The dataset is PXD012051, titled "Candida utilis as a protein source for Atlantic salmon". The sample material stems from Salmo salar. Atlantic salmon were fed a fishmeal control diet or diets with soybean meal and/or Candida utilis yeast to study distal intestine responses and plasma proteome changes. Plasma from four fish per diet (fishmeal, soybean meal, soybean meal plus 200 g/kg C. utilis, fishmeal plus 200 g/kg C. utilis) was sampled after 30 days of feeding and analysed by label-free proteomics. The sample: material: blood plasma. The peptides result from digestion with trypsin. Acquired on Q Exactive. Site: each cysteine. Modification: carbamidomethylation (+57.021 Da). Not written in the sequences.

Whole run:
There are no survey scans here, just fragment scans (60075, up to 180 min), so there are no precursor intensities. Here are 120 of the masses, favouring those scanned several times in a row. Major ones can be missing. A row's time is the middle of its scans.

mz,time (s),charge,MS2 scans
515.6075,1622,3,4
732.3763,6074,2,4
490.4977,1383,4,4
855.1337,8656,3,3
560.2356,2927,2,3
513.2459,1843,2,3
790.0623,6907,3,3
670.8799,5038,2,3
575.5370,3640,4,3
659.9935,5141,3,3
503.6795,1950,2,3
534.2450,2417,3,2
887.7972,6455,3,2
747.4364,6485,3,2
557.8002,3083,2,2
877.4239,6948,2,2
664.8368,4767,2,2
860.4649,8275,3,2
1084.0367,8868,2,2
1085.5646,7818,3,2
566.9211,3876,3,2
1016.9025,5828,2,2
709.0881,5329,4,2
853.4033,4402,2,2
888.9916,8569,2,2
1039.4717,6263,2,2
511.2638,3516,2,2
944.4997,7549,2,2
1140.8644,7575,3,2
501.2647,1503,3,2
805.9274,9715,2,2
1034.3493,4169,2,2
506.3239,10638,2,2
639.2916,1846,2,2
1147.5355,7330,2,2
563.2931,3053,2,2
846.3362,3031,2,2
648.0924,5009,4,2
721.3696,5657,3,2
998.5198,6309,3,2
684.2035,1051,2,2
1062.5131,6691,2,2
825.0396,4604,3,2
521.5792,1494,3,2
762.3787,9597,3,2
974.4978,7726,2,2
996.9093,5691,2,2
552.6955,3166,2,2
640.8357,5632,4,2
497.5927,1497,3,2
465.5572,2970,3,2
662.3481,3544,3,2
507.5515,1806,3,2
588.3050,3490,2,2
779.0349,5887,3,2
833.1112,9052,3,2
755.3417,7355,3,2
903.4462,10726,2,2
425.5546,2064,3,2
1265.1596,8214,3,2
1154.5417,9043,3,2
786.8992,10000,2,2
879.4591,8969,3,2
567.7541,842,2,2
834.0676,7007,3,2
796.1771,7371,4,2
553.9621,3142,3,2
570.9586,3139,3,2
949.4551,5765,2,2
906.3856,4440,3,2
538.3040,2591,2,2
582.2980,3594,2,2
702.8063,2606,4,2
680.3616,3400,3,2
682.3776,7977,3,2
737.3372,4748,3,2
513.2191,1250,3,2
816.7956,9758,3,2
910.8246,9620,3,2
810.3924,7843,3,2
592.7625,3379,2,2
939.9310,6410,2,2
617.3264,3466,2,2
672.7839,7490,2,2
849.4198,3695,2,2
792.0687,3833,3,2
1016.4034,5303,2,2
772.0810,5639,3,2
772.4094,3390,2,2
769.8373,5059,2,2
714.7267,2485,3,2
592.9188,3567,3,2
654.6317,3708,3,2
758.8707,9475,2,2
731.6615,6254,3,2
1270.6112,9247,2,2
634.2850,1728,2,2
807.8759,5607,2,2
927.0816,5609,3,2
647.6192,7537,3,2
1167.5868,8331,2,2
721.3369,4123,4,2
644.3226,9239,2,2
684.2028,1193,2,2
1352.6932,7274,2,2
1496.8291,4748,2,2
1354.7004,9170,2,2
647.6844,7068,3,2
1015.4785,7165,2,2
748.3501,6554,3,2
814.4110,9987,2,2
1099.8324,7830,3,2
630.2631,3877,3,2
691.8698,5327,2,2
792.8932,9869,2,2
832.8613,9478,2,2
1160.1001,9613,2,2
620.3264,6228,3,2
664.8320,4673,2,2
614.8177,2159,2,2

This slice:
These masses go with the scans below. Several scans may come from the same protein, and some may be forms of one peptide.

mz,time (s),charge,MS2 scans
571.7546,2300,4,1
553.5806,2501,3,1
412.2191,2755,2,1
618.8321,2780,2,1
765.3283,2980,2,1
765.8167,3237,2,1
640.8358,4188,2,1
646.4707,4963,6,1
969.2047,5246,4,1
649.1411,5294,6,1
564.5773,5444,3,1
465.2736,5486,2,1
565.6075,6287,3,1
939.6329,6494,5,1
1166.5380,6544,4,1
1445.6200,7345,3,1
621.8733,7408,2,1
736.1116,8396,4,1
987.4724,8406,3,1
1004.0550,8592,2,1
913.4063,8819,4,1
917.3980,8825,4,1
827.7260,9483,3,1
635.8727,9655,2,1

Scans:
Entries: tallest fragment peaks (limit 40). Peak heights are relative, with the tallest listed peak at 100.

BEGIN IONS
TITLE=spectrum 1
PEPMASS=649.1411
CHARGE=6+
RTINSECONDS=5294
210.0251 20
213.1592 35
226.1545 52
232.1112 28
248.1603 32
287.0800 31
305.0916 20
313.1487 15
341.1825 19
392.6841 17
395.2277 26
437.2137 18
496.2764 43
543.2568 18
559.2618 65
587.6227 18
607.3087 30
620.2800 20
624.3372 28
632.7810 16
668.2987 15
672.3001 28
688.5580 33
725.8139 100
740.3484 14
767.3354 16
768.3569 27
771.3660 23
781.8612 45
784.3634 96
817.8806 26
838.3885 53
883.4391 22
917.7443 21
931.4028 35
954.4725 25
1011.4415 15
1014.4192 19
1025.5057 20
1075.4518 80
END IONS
Best candidate: GSCVEAM[+15.9949]KPDPKPDGLSEHYDVHADIAAVCQTFTK
Assignment confidence: favoured
Next best: GSCVEAMKPDPKPDGLSEH[+15.9949]YDVHADIAAVCQTFTK (outside chance); GSCVEAMKPDPKPDGLSEHYDVH[+15.9949]ADIAAVCQTFTK (outside chance)
The site of the modification is ambiguous.
Peaks accounted for (best match):
ion	m/z
y2	248.1603
b3-H2O	287.0800
b3	305.0916
internal KPD	341.1825
y6^2	392.6841
y3	395.2277
internal HADI	437.2137
y4	496.2764
y5-NH3	607.3087
y5	624.3372
y6-NH3	767.3354
y6	784.3634
y7	883.4391
y8	954.4725
y9	1025.5057

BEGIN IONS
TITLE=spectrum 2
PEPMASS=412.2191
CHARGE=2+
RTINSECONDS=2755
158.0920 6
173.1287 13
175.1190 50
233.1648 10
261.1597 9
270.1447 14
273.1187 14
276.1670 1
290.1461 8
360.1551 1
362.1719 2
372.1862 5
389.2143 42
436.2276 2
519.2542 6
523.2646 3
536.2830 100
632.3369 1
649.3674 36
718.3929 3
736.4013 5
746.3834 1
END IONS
Best candidate: SSLFVDR
Assignment confidence: secure
Next best: -
Peaks accounted for:
ion	m/z
y1-NH3	158.0920
y1	175.1190
internal LF-CO	233.1648
internal LF	261.1597
b3-H2O	270.1447
y2-NH3	273.1187
y2	290.1461
internal FVD	362.1719
y3-NH3	372.1862
y3	389.2143
y4-NH3	519.2542
y4	536.2830
y5-NH3	632.3369
y5	649.3674
y6-H2O	718.3929
y6	736.4013

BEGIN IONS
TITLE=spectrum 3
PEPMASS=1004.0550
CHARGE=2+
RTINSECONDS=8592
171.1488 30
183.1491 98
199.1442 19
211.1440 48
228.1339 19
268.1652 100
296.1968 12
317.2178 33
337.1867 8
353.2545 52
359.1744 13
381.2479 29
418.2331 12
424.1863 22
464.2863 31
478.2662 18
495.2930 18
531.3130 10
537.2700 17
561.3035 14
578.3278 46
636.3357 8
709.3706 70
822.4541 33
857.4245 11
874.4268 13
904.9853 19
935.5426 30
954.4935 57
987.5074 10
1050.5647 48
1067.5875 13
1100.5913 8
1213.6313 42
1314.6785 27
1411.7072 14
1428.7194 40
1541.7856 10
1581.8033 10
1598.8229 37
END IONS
Best candidate: VVPLGLNTYDLIMNFGIK
Assignment confidence: secure
Next best: -
Peaks accounted for:
ion	m/z
a2	171.1488
internal PL-CO	183.1491
b2	199.1442
internal PL	211.1440
internal LN	228.1339
internal PLG	268.1652
b3	296.1968
y3	317.2178
internal IMN	359.1744
internal PLGL	381.2479
y4	464.2863
internal PLGLN	495.2930
y5-NH3	561.3035
y5	578.3278
y6	709.3706
y7	822.4541
y16^2	904.9853
y8	935.5426
y9	1050.5647
y10	1213.6313
y11	1314.6785
y12	1428.7194
y14-NH3	1581.8033
y14	1598.8229

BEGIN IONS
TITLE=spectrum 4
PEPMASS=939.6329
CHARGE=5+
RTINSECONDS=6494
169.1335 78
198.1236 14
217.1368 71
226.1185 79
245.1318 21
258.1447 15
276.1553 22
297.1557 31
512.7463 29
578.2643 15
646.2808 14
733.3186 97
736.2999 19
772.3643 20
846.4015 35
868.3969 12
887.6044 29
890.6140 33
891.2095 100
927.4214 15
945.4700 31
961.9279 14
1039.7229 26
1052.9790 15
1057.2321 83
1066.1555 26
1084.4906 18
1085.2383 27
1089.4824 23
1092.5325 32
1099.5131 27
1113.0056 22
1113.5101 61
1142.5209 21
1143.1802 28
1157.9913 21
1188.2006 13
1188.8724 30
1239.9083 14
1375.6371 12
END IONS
Best candidate: IMPQASFDQLHMVSETVHDVLHACCKDEQGHFVLPCAEEK as its M+1 isotope
Assignment confidence: probable
Next best: -
Peaks accounted for:
ion	m/z
a2	217.1368
b2	245.1318
y2-H2O	258.1447
y2	276.1553
internal PQA	297.1557
internal PQASFD	646.2808
y6	733.3186
y13^2	772.3643
y7	846.4015
y38^5	890.6140
y8	945.4700
y18^2	1089.4824
y9	1092.5325
y29^3	1142.5209
y30^3	1188.2006

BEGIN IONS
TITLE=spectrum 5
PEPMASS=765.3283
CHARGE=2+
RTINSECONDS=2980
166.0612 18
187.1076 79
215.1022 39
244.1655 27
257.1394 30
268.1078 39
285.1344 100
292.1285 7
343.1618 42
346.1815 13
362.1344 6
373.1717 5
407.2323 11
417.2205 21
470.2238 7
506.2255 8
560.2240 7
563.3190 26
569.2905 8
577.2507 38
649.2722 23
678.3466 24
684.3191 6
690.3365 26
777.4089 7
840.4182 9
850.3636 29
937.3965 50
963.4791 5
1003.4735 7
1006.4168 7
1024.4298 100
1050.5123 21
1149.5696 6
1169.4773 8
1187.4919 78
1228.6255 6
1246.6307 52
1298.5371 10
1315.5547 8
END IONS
Best candidate: DVQYSSCLCANGR
Assignment confidence: secure
Next best: -
Peaks accounted for:
ion	m/z
a2	187.1076
b2	215.1022
internal QY	292.1285
b3	343.1618
y3	346.1815
y4	417.2205
b4	506.2255
y5-NH3	560.2240
y5	577.2507
y11-H2O^2	649.2722
y6	690.3365
y7	850.3636
y8	937.3965
y9-H2O	1006.4168
y9	1024.4298
y10-H2O	1169.4773
y10	1187.4919
y11	1315.5547

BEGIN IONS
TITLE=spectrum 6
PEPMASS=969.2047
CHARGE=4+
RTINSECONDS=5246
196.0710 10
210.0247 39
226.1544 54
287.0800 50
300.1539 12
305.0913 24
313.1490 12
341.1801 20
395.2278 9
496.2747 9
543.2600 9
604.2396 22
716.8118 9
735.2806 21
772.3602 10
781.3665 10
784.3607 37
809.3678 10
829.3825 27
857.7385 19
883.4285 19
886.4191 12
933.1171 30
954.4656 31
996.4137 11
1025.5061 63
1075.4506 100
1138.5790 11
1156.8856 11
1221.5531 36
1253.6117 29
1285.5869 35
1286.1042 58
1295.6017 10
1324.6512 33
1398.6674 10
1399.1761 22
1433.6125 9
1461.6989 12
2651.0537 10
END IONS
Best candidate: GSCVEAMKPDPKPDGLSEHYDVHADIAAVCQTFTK
Assignment confidence: probable
Next best: -
Peaks accounted for:
ion	m/z
internal KP	226.1544
b3-H2O	287.0800
internal VEA	300.1539
b3	305.0913
internal KPD	341.1801
y3	395.2278
y4	496.2747
b6	604.2396
b7	735.2806
y6	784.3607
y7	883.4285
y8	954.4656
y9	1025.5061
b10	1075.4506
y10	1138.5790
y11	1253.6117
y12	1324.6512
y13	1461.6989

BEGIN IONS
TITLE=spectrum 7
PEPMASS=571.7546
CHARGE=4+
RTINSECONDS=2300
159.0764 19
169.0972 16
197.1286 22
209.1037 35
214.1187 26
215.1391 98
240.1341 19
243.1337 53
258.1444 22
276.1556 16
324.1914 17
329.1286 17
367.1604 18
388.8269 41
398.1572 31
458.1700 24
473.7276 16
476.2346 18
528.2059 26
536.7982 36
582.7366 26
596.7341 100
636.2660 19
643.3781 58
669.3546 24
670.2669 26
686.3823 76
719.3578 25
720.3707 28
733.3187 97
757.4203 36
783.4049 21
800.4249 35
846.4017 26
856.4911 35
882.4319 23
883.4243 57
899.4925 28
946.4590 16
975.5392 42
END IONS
Best candidate: HACCKDEPGHFVLPCAEEK
Assignment confidence: secure
Next best: -
Peaks accounted for:
ion	m/z
b2	209.1037
y2-H2O	258.1444
y2	276.1556
b5^2	329.1286
y6^2	367.1604
b10^3	398.1572
internal PCAE	458.1700
y4	476.2346
b9^2	528.2059
b10^2	596.7341
y5	636.2660
b11^2	670.2669
y6	733.3187
y7	846.4017

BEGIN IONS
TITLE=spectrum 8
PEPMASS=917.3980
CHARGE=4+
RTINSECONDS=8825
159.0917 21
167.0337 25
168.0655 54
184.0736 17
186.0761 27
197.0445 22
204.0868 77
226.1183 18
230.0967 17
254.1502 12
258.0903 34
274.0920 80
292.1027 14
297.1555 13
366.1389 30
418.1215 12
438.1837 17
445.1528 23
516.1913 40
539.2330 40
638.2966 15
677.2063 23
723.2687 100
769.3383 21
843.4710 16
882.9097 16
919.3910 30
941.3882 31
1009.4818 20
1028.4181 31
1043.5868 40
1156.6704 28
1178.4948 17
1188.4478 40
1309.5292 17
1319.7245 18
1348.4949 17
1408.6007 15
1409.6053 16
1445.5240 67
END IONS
Best candidate: MPQASFQEMAGM[+15.9949]VDKIVATVAPCCSGDMVTCMK
Assignment confidence: favoured
Next best: MPQASFQEM[+15.9949]AGMVDKIVATVAPCCSGDMVTCMK (outside chance)
The site of the modification is ambiguous.
Peaks accounted for (best match):
ion	m/z
internal PQA	297.1555
internal PCC	418.1215
y3	438.1837
y4	539.2330
y5	638.2966
y12^2	723.2687
y6	769.3383
b8	919.3910
y8	941.3882
y9	1028.4181
b11	1178.4948
y10	1188.4478
y11	1348.4949
y12	1445.5240

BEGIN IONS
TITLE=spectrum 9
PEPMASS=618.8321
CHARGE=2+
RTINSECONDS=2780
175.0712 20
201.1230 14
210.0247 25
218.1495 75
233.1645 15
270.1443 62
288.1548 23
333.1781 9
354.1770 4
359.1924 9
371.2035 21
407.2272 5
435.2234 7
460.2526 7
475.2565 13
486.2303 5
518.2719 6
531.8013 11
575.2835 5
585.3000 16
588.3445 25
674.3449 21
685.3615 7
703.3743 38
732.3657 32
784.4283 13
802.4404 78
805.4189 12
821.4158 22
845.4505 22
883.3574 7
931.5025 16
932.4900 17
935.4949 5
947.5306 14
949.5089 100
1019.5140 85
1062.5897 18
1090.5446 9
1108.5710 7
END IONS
Relative to scan 2, the neutral mass is about 413.23 Da heavier. Moved by the same mass: scan 2's y1 to 588.3445 (y5 here), y2 to 703.3743 (y6 here), y3 to 802.4404 (y7 here), y4 to 949.5089 (y8 here), y5 to 1062.5897 (y9 here).
Best candidate: SSLFVDRVDAK
Assignment confidence: secure
Next best: -
Peaks accounted for:
ion	m/z
b2	175.0712
y2-NH3	201.1230
y2	218.1495
b3-H2O	270.1443
b3	288.1548
y3	333.1781
internal VDR	371.2035
a4	407.2272
b4	435.2234
y8^2	475.2565
internal DRVD	486.2303
internal FVDR	518.2719
y9^2	531.8013
y5	588.3445
y6-H2O	685.3615
y6	703.3743
y7-H2O	784.4283
y7	802.4404
b7	805.4189
y8-H2O	931.5025
y8-NH3	932.4900
y8	949.5089
b9	1019.5140
y9	1062.5897
b10	1090.5446

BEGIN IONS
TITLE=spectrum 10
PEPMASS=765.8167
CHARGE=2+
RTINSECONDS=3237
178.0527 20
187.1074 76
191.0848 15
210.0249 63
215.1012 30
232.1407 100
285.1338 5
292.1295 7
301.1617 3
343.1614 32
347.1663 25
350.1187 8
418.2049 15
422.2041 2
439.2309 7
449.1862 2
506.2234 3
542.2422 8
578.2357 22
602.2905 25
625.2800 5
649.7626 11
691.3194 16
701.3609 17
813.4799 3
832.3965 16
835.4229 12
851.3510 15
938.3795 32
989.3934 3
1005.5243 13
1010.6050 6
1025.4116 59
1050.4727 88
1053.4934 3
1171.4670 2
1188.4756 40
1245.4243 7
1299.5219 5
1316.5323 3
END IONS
Against scan 5, the neutral mass is about 0.98 Da heavier. The peaks in common include that scan's b2, b3 and b4. Shifted by that mass: that scan's y3 to 347.1663, y4 to 418.2049, y5 to 578.2357, y6 to 691.3194, y7 to 851.3510.
Best candidate: DVQYSSCLCAN[+0.9840]GR
Assignment confidence: secure
Next best: -
Peaks accounted for:
ion	m/z
a2	187.1074
b2	215.1012
y2	232.1407
internal QY	292.1295
b3	343.1614
y3	347.1663
y4	418.2049
b4	506.2234
y5	578.2357
y11-H2O^2	649.7626
y6	691.3194
y7	851.3510
y8	938.3795
y9	1025.4116
y10	1188.4756
y11	1316.5323

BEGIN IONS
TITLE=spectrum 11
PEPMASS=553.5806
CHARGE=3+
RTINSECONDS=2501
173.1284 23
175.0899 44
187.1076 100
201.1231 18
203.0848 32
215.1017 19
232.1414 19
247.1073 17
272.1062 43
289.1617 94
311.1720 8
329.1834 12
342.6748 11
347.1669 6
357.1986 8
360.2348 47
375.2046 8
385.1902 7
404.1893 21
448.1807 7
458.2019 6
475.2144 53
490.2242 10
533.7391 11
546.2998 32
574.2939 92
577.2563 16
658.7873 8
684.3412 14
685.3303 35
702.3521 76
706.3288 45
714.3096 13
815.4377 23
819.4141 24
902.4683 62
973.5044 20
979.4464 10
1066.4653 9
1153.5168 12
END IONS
Against scan 10, the neutral mass is about 128.10 Da heavier. The peaks in common include scan 10's b2. Shifted by that mass: that scan's y2 to 360.2348 (y3 here), y4 to 546.2998 (y5 here), y5 to 706.3288 (y6 here), y6 to 819.4141 (y7 here), y7 to 979.4464 (y8 here).
Best candidate: DVQYSSCLCAN[+0.9840]GRK
Assignment confidence: secure
Next best: -
Peaks accounted for:
ion	m/z
a2	187.1076
b2	215.1017
y3	360.2348
y8^2	490.2242
y9^2	533.7391
y5	546.2998
y10^2	577.2563
y11^2	658.7873
y6	706.3288
y12-NH3^2	714.3096
y7	819.4141
y8	979.4464
y9	1066.4653
y10	1153.5168

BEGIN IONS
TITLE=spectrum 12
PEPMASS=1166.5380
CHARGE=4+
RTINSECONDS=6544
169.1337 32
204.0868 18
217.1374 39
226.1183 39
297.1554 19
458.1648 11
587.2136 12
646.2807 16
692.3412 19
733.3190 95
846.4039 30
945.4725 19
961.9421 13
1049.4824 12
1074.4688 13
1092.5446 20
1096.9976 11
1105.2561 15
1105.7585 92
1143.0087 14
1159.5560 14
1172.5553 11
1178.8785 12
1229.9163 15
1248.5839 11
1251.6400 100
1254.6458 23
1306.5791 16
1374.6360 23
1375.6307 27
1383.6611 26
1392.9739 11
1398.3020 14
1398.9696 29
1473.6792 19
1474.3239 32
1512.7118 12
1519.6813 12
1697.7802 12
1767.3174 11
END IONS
Best candidate: IMPQASFDQLHMVSETVHDVLHACCKDEPGHFVLPCAEEK as its M+1 isotope
Assignment confidence: favoured
Next best: -
Peaks accounted for:
ion	m/z
a2	217.1374
internal PQA	297.1554
internal PCAEE	587.2136
internal PQASFD	646.2807
y12^2	692.3412
y6	733.3190
y7	846.4039
y8	945.4725
y9	1092.5446
y38^4	1105.2561
y21^2	1248.5839
y23^2	1374.6360
y12	1383.6611
y36^3	1398.3020
y13	1512.7118
y29^2	1697.7802

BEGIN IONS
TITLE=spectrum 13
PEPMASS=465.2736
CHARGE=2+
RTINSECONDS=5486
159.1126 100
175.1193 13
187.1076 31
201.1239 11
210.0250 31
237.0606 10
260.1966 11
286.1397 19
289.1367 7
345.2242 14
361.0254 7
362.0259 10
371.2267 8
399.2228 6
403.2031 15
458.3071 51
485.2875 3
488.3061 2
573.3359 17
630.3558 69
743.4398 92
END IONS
Best candidate: SVLGDILGR
Assignment confidence: secure
Next best: -
Peaks accounted for:
ion	m/z
a2	159.1126
y1	175.1193
b2	187.1076
internal LGD	286.1397
y3	345.2242
internal LGDI	399.2228
y4	458.3071
y5	573.3359
y6	630.3558
y7	743.4398

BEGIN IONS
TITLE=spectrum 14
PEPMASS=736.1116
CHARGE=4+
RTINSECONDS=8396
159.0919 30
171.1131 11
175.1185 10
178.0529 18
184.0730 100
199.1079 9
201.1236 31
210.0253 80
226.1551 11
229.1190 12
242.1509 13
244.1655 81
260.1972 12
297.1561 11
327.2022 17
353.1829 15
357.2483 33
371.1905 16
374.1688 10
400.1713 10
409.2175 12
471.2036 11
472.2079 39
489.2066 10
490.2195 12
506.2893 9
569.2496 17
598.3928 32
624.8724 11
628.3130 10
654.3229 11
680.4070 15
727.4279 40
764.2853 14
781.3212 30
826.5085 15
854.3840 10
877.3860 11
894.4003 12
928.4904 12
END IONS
Best candidate: TDTYNWLLCPTGVTMTEEVELQLPK as its M+3 isotope
Assignment confidence: probable
Next best: -
Peaks accounted for:
ion	m/z
immonium W	159.0919
y2-H2O	226.1551
y2	244.1655
internal ELQ-H2O	353.1829
y3	357.2483
internal ELQ	371.1905
y5	598.3928
y6	727.4279
b6-NH3	764.2853
b6	781.3212
y7	826.5085
b7-NH3	877.3860
b7	894.4003

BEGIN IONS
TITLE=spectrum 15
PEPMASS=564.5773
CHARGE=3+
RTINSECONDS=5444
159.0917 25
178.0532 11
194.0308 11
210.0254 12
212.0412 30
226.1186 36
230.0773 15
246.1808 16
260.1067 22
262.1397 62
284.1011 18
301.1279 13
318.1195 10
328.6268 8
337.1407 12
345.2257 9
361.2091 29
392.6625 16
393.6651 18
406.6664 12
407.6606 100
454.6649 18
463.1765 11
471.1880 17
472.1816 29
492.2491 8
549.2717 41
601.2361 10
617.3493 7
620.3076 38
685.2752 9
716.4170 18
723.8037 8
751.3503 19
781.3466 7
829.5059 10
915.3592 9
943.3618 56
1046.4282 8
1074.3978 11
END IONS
Best candidate: MPQASFQEMAGMVDK with a sodium ion in place of a proton (+21.982 Da); the site is not settled
Assignment confidence: uncertain
Next best: -
Peaks accounted for:
ion	m/z
internal MAG	260.1067
y2	262.1397
y3	361.2091
y4	492.2491
y5	549.2717
y6	620.3076
y13-NH3^2	723.8037
y7	751.3503

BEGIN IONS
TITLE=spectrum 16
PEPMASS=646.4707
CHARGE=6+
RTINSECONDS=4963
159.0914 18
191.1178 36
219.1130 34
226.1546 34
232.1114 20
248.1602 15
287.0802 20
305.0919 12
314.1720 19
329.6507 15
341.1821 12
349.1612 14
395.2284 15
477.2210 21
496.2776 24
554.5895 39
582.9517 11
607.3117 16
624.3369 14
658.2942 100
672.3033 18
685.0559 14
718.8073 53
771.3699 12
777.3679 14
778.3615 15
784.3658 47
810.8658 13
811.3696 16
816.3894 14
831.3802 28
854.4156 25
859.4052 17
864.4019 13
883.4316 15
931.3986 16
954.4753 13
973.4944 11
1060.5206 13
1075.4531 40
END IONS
The same neutral mass as scan 6, at another charge, but 5 min earlier. The peaks in common include that scan's b3, b10, y3, y4, y6, y7 and y8.
Best candidate: GSCVEAMKPDPKPDGLSEHYDVHADIAAVCQTFTK
Assignment confidence: probable
Next best: -
Peaks accounted for:
ion	m/z
y2	248.1602
b3-H2O	287.0802
b3	305.0919
internal KPD	341.1821
y3	395.2284
y4	496.2776
y5-NH3	607.3117
y5	624.3369
y6	784.3658
y7	883.4316
y8	954.4753
b10	1075.4531

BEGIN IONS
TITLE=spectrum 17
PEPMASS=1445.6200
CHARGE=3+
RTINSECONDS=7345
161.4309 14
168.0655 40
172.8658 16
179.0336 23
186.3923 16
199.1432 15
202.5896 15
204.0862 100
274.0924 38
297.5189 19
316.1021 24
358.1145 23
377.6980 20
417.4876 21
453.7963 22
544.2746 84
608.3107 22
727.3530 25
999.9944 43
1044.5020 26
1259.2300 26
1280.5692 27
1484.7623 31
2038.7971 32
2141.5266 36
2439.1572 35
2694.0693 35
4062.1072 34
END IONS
Best candidate: not identified

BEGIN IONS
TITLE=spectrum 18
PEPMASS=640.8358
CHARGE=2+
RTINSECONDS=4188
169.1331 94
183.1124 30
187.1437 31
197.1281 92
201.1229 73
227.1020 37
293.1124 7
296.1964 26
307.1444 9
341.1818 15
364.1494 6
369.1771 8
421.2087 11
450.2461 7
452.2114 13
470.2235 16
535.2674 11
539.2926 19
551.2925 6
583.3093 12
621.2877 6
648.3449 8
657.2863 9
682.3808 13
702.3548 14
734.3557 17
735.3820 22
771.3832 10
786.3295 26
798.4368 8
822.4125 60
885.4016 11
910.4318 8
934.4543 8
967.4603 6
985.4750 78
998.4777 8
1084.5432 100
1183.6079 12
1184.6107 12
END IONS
Best candidate: PVVYSSLSCLR
Assignment confidence: secure
Next best: -
Peaks accounted for:
ion	m/z
a2	169.1331
internal SL-H2O	183.1124
b2	197.1281
internal SL	201.1229
b3	296.1964
y4	535.2674
y10-H2O^2	583.3093
y5	648.3449
y6	735.3820
y7	822.4125
y8-H2O	967.4603
y8	985.4750
y9	1084.5432
y10	1183.6079
y10+i	1184.6107

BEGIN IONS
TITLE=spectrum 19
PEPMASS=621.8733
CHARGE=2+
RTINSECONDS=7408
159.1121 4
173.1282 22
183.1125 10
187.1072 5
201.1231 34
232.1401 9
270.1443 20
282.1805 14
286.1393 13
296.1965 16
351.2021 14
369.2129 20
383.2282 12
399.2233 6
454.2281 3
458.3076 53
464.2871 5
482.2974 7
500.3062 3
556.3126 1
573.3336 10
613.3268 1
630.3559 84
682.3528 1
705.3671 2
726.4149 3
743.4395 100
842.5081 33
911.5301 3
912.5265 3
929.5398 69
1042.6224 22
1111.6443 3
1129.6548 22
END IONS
Relative to scan 13, the neutral mass is about 313.20 Da heavier. Shared peaks include that scan's y4, y5, y6 and y7. Shifted by that mass: scan 13's b2 to 500.3062 (b5 here).
Best candidate: ISLSVLGDILGR
Assignment confidence: secure
Next best: -
Peaks accounted for:
ion	m/z
internal SV-CO	159.1121
a2	173.1282
b2-H2O	183.1125
internal SV	187.1072
b2	201.1231
y2	232.1401
internal LGD	286.1393
b3-H2O	296.1965
b4-H2O	383.2282
internal LGDI	399.2233
y4	458.3076
b5-H2O	482.2974
b5	500.3062
y5-NH3	556.3126
y5	573.3336
y6-NH3	613.3268
y6	630.3559
y7-NH3	726.4149
y7	743.4395
y8	842.5081
y9-H2O	911.5301
y9-H2O+i	912.5265
y9	929.5398
y10	1042.6224
y11-H2O	1111.6443
y11	1129.6548

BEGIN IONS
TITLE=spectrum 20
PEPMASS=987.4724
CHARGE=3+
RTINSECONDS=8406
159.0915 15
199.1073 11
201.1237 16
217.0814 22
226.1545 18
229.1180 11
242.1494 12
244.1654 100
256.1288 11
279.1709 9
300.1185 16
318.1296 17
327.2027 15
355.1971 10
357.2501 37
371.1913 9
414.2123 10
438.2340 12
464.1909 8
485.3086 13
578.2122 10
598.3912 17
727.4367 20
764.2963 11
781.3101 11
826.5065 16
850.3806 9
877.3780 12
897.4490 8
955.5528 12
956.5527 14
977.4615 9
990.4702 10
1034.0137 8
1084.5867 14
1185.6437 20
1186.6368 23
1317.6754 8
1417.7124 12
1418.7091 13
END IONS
Best candidate: unassigned

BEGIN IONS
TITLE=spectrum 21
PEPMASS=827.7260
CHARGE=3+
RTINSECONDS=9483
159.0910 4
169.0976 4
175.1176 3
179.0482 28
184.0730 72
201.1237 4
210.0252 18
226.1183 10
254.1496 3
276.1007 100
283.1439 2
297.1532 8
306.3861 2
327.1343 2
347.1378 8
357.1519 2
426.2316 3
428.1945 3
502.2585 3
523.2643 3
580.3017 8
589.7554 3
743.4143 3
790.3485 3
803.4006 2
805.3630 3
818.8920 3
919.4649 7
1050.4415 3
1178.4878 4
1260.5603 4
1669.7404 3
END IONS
Best candidate: MPQASFQEMAGMVDKIVATVAPC
Assignment confidence: probable
Next best: -
Peaks accounted for:
ion	m/z
internal AP	169.0976
y1	179.0482
internal TV	201.1237
internal PQ	226.1183
y2	276.1007
internal PQA	297.1532
y3	347.1378
b4	428.1945
b7	790.3485
b9	1050.4415
b11	1178.4878

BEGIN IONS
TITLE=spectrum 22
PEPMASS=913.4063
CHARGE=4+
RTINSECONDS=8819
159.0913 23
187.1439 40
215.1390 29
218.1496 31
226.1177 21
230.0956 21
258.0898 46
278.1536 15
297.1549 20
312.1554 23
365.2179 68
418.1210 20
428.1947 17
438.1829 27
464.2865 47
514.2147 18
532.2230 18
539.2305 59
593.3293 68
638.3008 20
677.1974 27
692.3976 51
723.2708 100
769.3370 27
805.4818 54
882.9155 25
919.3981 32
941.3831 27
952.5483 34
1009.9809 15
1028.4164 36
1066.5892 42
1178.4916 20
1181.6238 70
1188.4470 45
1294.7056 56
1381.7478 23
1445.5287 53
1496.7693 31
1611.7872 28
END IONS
Compared with scan 21, the neutral mass is about 1169.44 Da heavier. The peaks in common include that scan's b4 and b11. Shifted by that mass: that scan's y2 to 1445.5287 (y12 here).
Best candidate: MPQASFQEMAGMVDKIVATVAPCCSGDMVTCMK
Assignment confidence: probable
Next best: -
Peaks accounted for:
ion	m/z
y2	278.1536
internal PQA	297.1549
internal PCC	418.1210
b4	428.1947
y3	438.1829
y4	539.2305
y5	638.3008
internal PCCSGD	677.1974
y12^2	723.2708
y6	769.3370
b16^2	882.9155
b8	919.3981
y8	941.3831
b19-NH3^2	1009.9809
y9	1028.4164
b11	1178.4916
y10	1188.4470
y12	1445.5287

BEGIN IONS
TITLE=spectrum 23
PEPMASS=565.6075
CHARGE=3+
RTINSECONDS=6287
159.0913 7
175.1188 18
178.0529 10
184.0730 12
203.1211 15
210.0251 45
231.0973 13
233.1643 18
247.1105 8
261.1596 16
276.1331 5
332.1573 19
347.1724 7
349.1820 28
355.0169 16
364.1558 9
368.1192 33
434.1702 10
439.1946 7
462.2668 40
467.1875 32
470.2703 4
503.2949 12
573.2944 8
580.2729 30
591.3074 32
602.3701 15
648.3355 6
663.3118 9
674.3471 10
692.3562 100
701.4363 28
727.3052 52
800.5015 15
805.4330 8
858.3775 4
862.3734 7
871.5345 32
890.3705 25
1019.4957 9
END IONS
Best candidate: DDHVLM[+15.9949]YLTELSSR
Assignment confidence: secure
Next best: -
Peaks accounted for:
ion	m/z
y1	175.1188
internal TE	231.0973
y3-NH3	332.1573
y3	349.1820
b6^2	364.1558
b3	368.1192
a4	439.1946
y4	462.2668
b4	467.1875
y5-H2O	573.2944
b5	580.2729
y5	591.3074
b6-CH4SO	663.3118
y6-H2O	674.3471
y6	692.3562
b6	727.3052
y7	805.4330
a7	862.3734
b7	890.3705

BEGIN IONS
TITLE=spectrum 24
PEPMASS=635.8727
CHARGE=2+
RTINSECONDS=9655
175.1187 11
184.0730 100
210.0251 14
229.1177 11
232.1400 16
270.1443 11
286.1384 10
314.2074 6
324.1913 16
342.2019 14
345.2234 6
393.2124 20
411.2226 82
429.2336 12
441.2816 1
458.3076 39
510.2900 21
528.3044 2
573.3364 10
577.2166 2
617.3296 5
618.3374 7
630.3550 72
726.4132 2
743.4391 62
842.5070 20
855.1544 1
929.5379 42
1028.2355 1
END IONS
Against scan 19, this peptide measures about 28.00 Da heavier. Recurring here: that scan's y2, y4, y5, y6, y7, y8 and y9. Moved by the same mass: scan 19's b2 to 229.1177, b5 to 528.3044.
Best candidate: [+27.9949]-ISLSVLGDILGR
Assignment confidence: probable
Next best: -
Peaks accounted for:
ion	m/z
y1	175.1187
b2	229.1177
y2	232.1400
internal LGD	286.1384
a3	314.2074
b3-H2O	324.1913
b3	342.2019
y3	345.2234
b4-H2O	411.2226
b4	429.2336
y4-NH3	441.2816
y4	458.3076
b5-H2O	510.2900
b5	528.3044
y5	573.3364
y6	630.3550
y7-NH3	726.4132
y7	743.4391
y8	842.5070
y9	929.5379

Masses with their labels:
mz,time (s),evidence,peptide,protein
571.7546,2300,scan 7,HACCKDEPGHFVLPCAEEK,alb2
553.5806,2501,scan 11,DVQYSSCLCAN[+0.9840]GRK,Alpha-2-macroglobulin (A0A1S3NRT6)
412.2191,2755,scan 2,SSLFVDR,Alpha-2-macroglobulin (A0A1S3NRT6)
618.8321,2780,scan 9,SSLFVDRVDAK,Alpha-2-macroglobulin (A0A1S3NRT6)
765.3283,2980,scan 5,DVQYSSCLCANGR,Alpha-2-macroglobulin (A0A1S3NRT6)
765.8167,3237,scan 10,DVQYSSCLCAN[+0.9840]GR,Alpha-2-macroglobulin (A0A1S3NRT6)
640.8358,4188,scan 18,PVVYSSLSCLR,Alpha-2-macroglobulin (A0A1S3NRT6)
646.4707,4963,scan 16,GSCVEAMKPDPKPDGLSEHYDVHADIAAVCQTFTK,alb2
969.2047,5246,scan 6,GSCVEAMKPDPKPDGLSEHYDVHADIAAVCQTFTK,alb2
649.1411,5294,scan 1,GSCVEAM[+15.9949]KPDPKPDGLSEHYDVHADIAAVCQTFTK (site uncertain),alb2
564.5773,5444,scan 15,MPQASFQEMAGMVDK + a sodium ion in place of a proton (+21.982 Da) (site open) (only a guess),"alb2, if the peptide is right"
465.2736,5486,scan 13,SVLGDILGR,Alpha-2-macroglobulin (A0A1S3NRT6)
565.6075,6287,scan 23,DDHVLM[+15.9949]YLTELSSR,Alpha-2-macroglobulin (A0A1S3NRT6)
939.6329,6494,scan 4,IMPQASFDQLHMVSETVHDVLHACCKDEQGHFVLPCAEEK as its M+1 isotope,alb1
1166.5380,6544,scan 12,IMPQASFDQLHMVSETVHDVLHACCKDEPGHFVLPCAEEK as its M+1 isotope (uncertain),"alb2, if the peptide is right"
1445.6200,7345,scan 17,not assigned,-
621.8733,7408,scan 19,ISLSVLGDILGR,Alpha-2-macroglobulin (A0A1S3NRT6)
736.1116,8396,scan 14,TDTYNWLLCPTGVTMTEEVELQLPK as its M+3 isotope,Alpha-2-macroglobulin (A0A1S3NRT6)
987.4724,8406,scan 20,not assigned,-
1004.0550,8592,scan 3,VVPLGLNTYDLIMNFGIK,spp2
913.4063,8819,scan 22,MPQASFQEMAGMVDKIVATVAPCCSGDMVTCMK,alb2
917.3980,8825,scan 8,MPQASFQEMAGM[+15.9949]VDKIVATVAPCCSGDMVTCMK (site uncertain),alb2
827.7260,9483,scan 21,MPQASFQEMAGMVDKIVATVAPC,alb2
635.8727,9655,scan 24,[+27.9949]-ISLSVLGDILGR,Alpha-2-macroglobulin (A0A1S3NRT6)

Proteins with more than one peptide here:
- Scans 1, 6, 7, 8, 16, 21 and 22: 4 peptides of Albumin 2 (alb2, Q03156). These scans cover residues 241-273, 307-341 and 457-475 of its 608 residues. Scans 12 and 15 may belong here too.
- Scans 2, 5, 9, 10, 11, 13, 14, 18, 19, 23 and 24: 9 peptides of Alpha-2-macroglobulin (LOC106580921, A0A1S3NRT6). These scans cover residues 856-869, 928-952, 961-972, 1130-1140 and 1393-1417 of its 1461 residues.